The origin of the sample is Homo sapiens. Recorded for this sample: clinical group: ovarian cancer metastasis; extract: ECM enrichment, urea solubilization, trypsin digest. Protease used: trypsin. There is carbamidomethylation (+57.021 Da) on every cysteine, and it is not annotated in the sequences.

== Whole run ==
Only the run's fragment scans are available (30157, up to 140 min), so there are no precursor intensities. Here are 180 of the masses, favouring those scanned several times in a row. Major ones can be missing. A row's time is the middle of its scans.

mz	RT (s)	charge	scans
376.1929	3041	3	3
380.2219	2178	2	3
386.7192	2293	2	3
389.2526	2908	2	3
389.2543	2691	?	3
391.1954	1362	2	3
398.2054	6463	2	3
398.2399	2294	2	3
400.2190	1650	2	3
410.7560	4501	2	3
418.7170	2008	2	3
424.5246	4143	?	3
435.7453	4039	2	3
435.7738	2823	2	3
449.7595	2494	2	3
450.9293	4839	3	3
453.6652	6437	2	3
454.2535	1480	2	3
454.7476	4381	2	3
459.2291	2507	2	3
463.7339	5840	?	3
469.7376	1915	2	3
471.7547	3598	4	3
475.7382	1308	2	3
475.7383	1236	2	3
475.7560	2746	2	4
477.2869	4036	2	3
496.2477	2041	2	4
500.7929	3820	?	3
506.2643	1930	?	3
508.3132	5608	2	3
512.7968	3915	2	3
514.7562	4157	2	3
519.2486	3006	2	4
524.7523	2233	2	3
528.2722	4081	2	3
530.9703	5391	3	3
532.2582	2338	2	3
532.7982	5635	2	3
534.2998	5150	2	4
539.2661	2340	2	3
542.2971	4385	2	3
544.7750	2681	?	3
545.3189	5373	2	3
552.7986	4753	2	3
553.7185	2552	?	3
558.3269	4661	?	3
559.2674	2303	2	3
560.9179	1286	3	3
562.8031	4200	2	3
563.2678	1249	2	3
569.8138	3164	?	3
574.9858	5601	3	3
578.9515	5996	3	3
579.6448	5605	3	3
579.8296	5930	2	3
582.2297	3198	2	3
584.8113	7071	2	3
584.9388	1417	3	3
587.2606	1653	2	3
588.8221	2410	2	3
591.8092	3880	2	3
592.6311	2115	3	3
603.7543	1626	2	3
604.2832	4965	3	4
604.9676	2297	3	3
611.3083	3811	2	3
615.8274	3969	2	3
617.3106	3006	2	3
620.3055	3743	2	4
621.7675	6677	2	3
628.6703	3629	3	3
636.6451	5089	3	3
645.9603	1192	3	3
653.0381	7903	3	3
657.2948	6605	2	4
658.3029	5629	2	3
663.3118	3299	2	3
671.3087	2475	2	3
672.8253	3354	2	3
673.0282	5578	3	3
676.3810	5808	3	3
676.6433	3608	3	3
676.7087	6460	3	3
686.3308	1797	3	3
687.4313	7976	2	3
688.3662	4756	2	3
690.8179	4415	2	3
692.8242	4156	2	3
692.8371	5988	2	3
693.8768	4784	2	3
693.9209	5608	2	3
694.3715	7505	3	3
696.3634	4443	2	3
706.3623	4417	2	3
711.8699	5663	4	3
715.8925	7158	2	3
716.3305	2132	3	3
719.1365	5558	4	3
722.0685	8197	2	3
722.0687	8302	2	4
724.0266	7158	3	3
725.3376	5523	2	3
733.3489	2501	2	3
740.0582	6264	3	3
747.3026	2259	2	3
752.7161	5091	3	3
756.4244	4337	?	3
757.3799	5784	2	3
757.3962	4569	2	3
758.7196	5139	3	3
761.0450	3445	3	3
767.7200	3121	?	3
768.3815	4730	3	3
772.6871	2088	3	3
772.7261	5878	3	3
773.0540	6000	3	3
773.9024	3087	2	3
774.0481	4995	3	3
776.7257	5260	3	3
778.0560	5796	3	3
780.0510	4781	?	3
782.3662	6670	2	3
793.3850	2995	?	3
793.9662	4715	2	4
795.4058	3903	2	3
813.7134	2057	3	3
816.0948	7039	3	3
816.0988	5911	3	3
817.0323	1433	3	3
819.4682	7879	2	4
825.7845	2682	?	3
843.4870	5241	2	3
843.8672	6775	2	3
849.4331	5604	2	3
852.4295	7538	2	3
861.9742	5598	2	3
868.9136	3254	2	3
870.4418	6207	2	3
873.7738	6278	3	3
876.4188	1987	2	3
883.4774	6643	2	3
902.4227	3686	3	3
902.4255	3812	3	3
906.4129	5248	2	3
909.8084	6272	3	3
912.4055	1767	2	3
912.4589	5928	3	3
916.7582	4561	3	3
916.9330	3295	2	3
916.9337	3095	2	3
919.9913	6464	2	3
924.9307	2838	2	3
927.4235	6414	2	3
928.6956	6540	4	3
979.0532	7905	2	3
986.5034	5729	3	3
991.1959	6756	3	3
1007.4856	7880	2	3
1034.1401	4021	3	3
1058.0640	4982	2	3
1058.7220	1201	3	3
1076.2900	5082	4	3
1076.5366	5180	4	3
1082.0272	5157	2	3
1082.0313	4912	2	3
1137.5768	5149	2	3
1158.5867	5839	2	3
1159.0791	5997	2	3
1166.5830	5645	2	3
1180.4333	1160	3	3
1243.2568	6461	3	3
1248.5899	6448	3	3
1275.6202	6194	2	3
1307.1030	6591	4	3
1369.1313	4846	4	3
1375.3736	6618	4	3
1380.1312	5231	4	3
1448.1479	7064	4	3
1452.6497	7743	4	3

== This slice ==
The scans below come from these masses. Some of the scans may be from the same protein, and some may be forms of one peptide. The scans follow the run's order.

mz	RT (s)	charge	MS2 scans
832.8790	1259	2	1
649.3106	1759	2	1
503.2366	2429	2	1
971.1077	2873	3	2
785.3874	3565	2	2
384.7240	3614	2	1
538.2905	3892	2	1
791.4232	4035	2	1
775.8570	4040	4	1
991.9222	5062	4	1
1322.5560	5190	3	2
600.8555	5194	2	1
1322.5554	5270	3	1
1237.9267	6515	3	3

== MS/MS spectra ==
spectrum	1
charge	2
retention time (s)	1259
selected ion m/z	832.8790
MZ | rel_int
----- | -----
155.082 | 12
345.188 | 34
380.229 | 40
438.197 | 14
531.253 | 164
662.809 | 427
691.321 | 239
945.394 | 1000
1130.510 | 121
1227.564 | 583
Annotated peaks:
  155.082 b(2)
  345.188 y(3)
  380.229 internal PPGK
  438.197 b(5)
  531.253 y(5)
  662.809 y(13)(2+)
  691.321 y(14)(2+)
  945.394 y(9)
  1130.510 y(11)
  1227.564 y(12)
Shortlist:
* GPEGPPGKP(ox)GEDGEP(ox)GR	0.70
* something else	0.30

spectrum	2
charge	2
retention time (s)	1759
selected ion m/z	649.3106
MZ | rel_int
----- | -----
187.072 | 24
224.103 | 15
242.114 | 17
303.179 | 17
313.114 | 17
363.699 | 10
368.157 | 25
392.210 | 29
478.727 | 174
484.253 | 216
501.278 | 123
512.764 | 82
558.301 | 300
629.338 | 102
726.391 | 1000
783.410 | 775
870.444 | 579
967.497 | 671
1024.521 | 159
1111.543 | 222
Annotated peaks:
  187.072 b(2)
  224.103 internal SGP-H2O
  242.114 internal SGP
  303.179 y(3)
  313.114 b(4)-H2O
  363.699 y(8)(2+)
  392.210 y(9)(2+)
  484.253 y(11)(2+)
  501.278 y(5)
  512.764 y(12)(2+)
  558.301 y(6)
  629.338 y(7)
  726.391 y(8)
  783.410 y(9)
  870.444 y(10)
  967.497 y(11)
  1024.521 y(12)
  1111.543 y(13)
Shortlist:
* GESGPSGPAGPTGAR	0.99

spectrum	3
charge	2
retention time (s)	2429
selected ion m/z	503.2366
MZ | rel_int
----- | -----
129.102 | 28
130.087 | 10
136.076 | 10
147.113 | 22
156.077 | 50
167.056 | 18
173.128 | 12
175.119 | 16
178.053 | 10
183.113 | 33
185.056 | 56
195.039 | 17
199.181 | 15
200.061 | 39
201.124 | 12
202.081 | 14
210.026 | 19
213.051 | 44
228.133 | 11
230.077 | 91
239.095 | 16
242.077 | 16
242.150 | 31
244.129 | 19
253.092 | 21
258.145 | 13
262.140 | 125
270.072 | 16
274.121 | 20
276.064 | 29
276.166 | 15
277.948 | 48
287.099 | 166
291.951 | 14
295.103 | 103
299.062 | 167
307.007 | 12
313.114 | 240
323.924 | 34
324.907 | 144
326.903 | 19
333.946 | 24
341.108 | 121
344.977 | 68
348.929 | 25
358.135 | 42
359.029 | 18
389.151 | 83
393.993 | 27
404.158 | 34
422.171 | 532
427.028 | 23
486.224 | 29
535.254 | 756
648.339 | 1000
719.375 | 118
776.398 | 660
Annotated peaks:
  129.102 y(1)-H2O
  130.087 y(1)-NH3
  147.113 y(1)
  202.081 a(2)
  213.051 b(2)-NH3
  230.077 b(2)
  242.150 internal GAI
  244.129 y(2)-H2O
  262.140 y(2)
  270.072 b(3)-NH3
  274.121 internal LC
  276.064 internal CD
  287.099 b(3)
  341.108 b(4)-NH3
  358.135 b(4)
  389.151 internal LCD
  404.158 y(3)-H2O
  422.171 y(3)
  535.254 y(4)
  648.339 y(5)
  719.375 y(6)
  776.398 y(7)
Shortlist:
* DNGAILCDK	0.99

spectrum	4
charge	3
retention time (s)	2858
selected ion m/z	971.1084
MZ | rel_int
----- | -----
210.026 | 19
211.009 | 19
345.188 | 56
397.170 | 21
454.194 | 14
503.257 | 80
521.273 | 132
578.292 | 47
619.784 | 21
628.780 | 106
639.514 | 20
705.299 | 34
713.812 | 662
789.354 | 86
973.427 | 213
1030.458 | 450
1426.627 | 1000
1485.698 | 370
Annotated peaks:
  345.188 y(3)
  397.170 internal EP(ox)GP
  454.194 internal P(ox)GPEG
  503.257 y(5)
  521.273 b(6)
  578.292 b(7)
  628.780 y(13)(2+)
  705.299 y(15)-NH3(2+)
  713.812 y(15)(2+)
  789.354 y(8)
  973.427 y(10)
  1030.458 y(11)
  1426.627 y(15)
  1485.698 b(17)
Shortlist:
* GPP(ox)GPVGP(ox)PGSNGPVGEP(ox)GPEGP(ox)AGNDGTP(ox)GR	0.20
* GP(ox)PGPVGPP(ox)GSNGPVGEP(ox)GPEGP(ox)AGNDGTP(ox)GR	0.20
* something else	0.60

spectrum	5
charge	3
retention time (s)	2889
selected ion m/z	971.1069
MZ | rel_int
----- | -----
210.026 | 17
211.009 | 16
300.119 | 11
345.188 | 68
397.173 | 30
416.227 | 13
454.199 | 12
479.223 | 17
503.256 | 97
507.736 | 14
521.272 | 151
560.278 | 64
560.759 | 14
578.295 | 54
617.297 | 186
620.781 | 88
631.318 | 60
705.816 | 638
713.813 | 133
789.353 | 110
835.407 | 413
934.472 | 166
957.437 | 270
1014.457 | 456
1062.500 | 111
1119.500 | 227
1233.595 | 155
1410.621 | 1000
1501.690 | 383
Annotated peaks:
  300.119 internal GEP(ox)
  345.188 y(3)
  397.173 internal EP(ox)GP
  479.223 y(10)(2+)
  503.256 y(5)
  507.736 y(11)(2+)
  521.272 b(6)
  560.278 b(7)-H2O
  578.295 b(7)
  620.781 y(13)(2+)
  705.816 y(15)(2+)
  789.353 y(8)
  957.437 y(10)
  1014.457 y(11)
  1062.500 b(12)
  1119.500 b(13)
  1410.621 y(15)
  1501.690 b(17)
Shortlist:
* GPP(ox)GPVGP(ox)P(ox)GSNGPVGEP(ox)GPEGPAGNDGTP(ox)GR	0.35
* something else	0.65

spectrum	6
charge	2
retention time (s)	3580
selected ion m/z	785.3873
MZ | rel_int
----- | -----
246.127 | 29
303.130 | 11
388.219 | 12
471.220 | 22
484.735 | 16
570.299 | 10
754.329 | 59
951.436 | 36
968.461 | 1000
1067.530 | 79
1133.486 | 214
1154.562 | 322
Annotated peaks:
  303.130 b(4)
  484.735 y(10)(2+)
  570.299 y(6)
  951.436 y(10)-NH3
  968.461 y(10)
  1067.530 y(11)
Shortlist:
* STGGISVPGPM(ox)GPSGPR	0.90

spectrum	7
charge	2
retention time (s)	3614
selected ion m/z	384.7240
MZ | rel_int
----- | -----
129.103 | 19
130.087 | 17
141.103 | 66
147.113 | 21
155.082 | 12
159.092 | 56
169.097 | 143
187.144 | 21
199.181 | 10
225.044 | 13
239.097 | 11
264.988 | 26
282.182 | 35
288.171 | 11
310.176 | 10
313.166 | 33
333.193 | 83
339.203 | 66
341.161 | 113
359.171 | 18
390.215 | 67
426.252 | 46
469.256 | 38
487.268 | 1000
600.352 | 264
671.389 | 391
Annotated peaks:
  129.103 y(1)-H2O
  130.087 y(1)-NH3
  141.103 a(2)
  147.113 y(1)
  155.082 internal PG
  159.092 immonium W
  169.097 b(2)
  282.182 b(3)
  333.193 y(2)
  339.203 internal ALPG
  341.161 internal PGW
  390.215 y(3)
  469.256 y(4)-H2O
  487.268 y(4)
  600.352 y(5)
  671.389 y(6)
Shortlist:
* PALPGWK	0.99

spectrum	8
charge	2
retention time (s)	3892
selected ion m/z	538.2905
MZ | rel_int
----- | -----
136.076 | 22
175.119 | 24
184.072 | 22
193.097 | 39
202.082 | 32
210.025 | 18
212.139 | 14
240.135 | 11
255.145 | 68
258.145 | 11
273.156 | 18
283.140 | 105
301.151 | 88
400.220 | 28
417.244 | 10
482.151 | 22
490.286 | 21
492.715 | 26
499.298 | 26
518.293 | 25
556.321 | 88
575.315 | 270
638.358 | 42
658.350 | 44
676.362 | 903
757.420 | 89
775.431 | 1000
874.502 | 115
Annotated peaks:
  175.119 y(1)
  184.072 b(2)-H2O
  202.082 b(2)
  240.135 internal VTG-H2O
  258.145 internal VTG
  273.156 a(3)
  283.140 b(3)-H2O
  301.151 b(3)
  400.220 b(4)
  417.244 y(3)
  518.293 y(4)
  575.315 y(5)
  658.350 y(6)-H2O
  676.362 y(6)
  757.420 y(7)-H2O
  775.431 y(7)
  874.502 y(8)
Shortlist:
* (carb)-GTVVTGTLER	0.85
* something else	0.15

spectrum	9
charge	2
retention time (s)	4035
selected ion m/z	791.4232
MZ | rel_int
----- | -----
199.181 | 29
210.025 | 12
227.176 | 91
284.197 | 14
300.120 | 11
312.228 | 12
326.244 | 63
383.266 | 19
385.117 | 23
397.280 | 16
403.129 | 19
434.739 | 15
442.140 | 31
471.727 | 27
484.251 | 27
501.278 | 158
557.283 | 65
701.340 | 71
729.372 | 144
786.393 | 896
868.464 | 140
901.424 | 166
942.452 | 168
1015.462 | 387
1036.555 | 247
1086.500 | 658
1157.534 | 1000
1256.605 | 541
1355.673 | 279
Annotated peaks:
  199.181 a(2)
  227.176 b(2)
  312.228 internal LVV
  326.244 b(3)
  383.266 internal LVVA
  484.251 y(4)-NH3
  501.278 y(4)
  729.372 y(6)
  786.393 y(7)
  901.424 y(8)
  1015.462 y(9)
  1086.500 y(10)
  1157.534 y(11)
  1256.605 y(12)
  1355.673 y(13)
Shortlist:
* ILVVAANDGPMPQTR	0.99

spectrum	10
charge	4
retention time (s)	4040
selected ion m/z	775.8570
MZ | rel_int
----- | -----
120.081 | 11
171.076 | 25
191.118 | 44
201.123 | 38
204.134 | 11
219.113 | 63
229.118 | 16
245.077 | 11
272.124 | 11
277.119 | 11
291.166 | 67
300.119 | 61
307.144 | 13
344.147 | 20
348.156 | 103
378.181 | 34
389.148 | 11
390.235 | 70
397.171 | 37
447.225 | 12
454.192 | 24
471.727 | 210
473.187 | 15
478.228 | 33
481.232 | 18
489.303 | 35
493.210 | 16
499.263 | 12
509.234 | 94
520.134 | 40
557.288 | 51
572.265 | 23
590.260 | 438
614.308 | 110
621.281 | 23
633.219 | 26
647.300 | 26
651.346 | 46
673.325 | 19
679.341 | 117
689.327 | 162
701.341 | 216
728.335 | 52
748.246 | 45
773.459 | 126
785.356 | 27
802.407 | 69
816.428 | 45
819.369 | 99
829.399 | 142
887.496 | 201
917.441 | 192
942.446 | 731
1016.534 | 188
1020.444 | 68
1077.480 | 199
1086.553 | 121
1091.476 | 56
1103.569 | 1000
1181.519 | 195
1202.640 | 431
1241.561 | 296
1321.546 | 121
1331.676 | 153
Annotated peaks:
  120.081 immonium F
  300.119 internal P(ox)GE
  378.181 y(8)-NH3(2+)
  397.171 internal PP(ox)GE
  471.727 y(10)(2+)
  509.234 internal P(ox)GP(ox)PGA
  557.288 y(5)
  614.308 y(6)
  621.281 y(13)(2+)
  651.346 a(8)
  679.341 b(8)
  701.341 y(7)
  819.369 y(17)(2+)
  829.399 y(9)
  942.446 y(10)
  1241.561 y(13)
Shortlist:
* GLP(ox)GP(ox)PGAP(ox)GPQGFQGPP(ox)GEP(ox)GEP(ox)GASGPMGPR	0.20
* GLP(ox)GPP(ox)GAP(ox)GPQGFQGP(ox)PGEP(ox)GEP(ox)GASGPMGPR	0.20
* something else	0.60

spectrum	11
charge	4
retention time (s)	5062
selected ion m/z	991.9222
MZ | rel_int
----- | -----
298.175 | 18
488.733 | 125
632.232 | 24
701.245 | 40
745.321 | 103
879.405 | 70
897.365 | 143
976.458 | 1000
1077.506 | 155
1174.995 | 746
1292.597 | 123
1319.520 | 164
Annotated peaks:
  298.175 internal PVT
  488.733 y(10)(2+)
  745.321 b(6)
  879.405 y(9)
  976.458 y(10)
  1077.506 y(11)
  1174.995 y(22)(2+)
  1292.597 y(13)
  1319.520 b(11)
Shortlist:
* IECQDVLDCADPVTPPGECCPVCSQTPGGGNTNFGR	0.60
* something else	0.40

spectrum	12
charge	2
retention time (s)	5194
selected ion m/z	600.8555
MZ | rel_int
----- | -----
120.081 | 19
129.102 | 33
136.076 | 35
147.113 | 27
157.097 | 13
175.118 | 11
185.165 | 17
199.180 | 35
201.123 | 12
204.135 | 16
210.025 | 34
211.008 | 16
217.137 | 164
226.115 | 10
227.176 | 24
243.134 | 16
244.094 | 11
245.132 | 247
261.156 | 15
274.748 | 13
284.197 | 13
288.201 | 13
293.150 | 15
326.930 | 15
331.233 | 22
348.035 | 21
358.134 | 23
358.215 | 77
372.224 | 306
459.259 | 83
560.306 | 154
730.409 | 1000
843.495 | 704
Annotated peaks:
  129.102 y(1)-H2O
  147.113 y(1)
  199.180 internal LI-CO
  204.135 y(2)
  217.137 a(2)
  227.176 internal LI
  245.132 b(2)
  284.197 internal ILG
  358.215 b(3)
  372.224 y(4)
  459.259 y(5)
  560.306 y(6)
  730.409 y(8)
  843.495 y(9)
Shortlist:
* MLILGITSPAGK	0.99

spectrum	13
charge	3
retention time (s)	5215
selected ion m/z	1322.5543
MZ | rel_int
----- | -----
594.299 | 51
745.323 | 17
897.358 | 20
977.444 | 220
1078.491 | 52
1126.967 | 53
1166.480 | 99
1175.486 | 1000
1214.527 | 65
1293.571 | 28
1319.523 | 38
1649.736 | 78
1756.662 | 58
Annotated peaks:
  594.299 y(5)
  745.323 b(6)
  977.444 y(10)
  1078.491 y(11)
  1126.967 y(21)(2+)
  1166.480 y(22)-H2O(2+)
  1175.486 y(22)(2+)
  1293.571 y(13)
  1319.523 b(11)
  1649.736 y(16)
Shortlist:
* IECQDVLDCADPVTPPGECCPVCSQTPGGGN(deam)TNFGR	0.75
* IECQDVLDCADPVTPPGECCPVCSQTPGGGNTN(deam)FGR	0.10
* something else	0.15

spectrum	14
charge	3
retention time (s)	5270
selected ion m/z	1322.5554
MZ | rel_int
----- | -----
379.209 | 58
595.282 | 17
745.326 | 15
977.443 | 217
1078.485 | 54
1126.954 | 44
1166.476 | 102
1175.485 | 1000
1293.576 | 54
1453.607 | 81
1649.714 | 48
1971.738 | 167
Annotated peaks:
  379.209 y(3)
  595.282 y(5)
  745.326 b(6)
  977.443 y(10)
  1078.485 y(11)
  1126.954 y(21)(2+)
  1166.476 y(22)-H2O(2+)
  1175.485 y(22)(2+)
  1293.576 y(13)
  1453.607 y(14)
  1649.714 y(16)
Shortlist:
* IECQDVLDCADPVTPPGECCPVCSQTPGGGNTN(deam)FGR	0.75
* IECQDVLDCADPVTPPGECCPVCSQTPGGGN(deam)TNFGR	0.10
* something else	0.15

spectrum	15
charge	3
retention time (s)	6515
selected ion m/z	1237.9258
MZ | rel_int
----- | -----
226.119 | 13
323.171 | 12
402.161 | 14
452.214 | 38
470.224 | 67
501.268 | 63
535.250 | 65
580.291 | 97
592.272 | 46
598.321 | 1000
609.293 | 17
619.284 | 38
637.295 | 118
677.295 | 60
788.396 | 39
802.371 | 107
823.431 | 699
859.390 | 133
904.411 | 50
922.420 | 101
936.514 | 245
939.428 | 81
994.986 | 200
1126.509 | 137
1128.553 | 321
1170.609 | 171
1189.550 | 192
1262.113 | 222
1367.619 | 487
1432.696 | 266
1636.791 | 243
Annotated peaks:
  226.119 internal PQ
  323.171 internal PQP
  402.161 b(5)
  452.214 internal PPQE
  501.268 y(4)
  535.250 internal PP(ox)GP(ox)PG
  598.321 y(5)
  637.295 b(8)-H2O
  823.431 y(7)
  904.411 b(11)-H2O
  922.420 b(11)
  936.514 y(8)
  994.986 y(18)(2+)
  1128.553 y(21)(2+)
  1170.609 y(10)
  1189.550 b(14)
  1262.113 y(24)(2+)
  1432.696 y(12)
  1636.791 y(14)
Shortlist:
* TGDAGPVGPP(ox)GP(ox)PGP(ox)PGP(ox)PGPPSAGFDFSFLPQPPQEK	0.30
* something else	0.70

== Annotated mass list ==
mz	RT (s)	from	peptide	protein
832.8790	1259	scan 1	GPEGPPGKP(ox)GEDGEP(ox)GR (uncertain)	COL5A2, if the peptide is right
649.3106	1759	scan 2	GESGPSGPAGPTGAR	COL1A1
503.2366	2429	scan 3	DNGAILCDK	COL5A2
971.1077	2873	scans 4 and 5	GPP(ox)GPVGP(ox)P(ox)GSNGPVGEP(ox)GPEGPAGNDGTP(ox)GR (only a guess)	COL5A2, if the peptide is right
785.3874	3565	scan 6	STGGISVPGPM(ox)GPSGPR	COL1A1
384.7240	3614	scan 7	PALPGWK	PCK2
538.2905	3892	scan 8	(carb)-GTVVTGTLER	TUFM
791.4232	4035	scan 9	ILVVAANDGPMPQTR	TUFM
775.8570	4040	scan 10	GLP(ox)GP(ox)PGAP(ox)GPQGFQGPP(ox)GEP(ox)GEP(ox)GASGPMGPR (only a guess)	COL1A1, if the peptide is right
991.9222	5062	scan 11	IECQDVLDCADPVTPPGECCPVCSQTPGGGNTNFGR (uncertain)	COL5A2, if the peptide is right
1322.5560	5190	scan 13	IECQDVLDCADPVTPPGECCPVCSQTPGGGN(deam)TNFGR (site uncertain)	COL5A2
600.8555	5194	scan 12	MLILGITSPAGK	PCK2
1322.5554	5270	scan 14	IECQDVLDCADPVTPPGECCPVCSQTPGGGNTN(deam)FGR (site uncertain)	COL5A2
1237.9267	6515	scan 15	TGDAGPVGPP(ox)GP(ox)PGP(ox)PGP(ox)PGPPSAGFDFSFLPQPPQEK (only a guess)	COL1A1, if the peptide is right

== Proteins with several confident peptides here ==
- Scans 2 and 6: 2 peptides of Collagen alpha-1(I) chain (COL1A1, P02452). These scans cover residues 171-187 and 782-796 of its 1464 residues. Scans 10 and 15 may belong here too.
- Scans 3, 13 and 14: 2 peptides of Collagen alpha-2(V) chain (COL5A2, P05997). These scans cover residues 65-109 of its 1499 residues. Scans 1, 4, 5 and 11 may belong here too.
- Scans 7 and 12: 2 peptides of Phosphoenolpyruvate carboxykinase [GTP], mitochondrial (PCK2, Q16822). These scans cover residues 283-294 and 316-322 of its 640 residues.
- Scans 8 and 9: 2 peptides of Elongation factor Tu, mitochondrial (TUFM, P49411). These scans cover residues 151-165 and 275-284 of its 455 residues.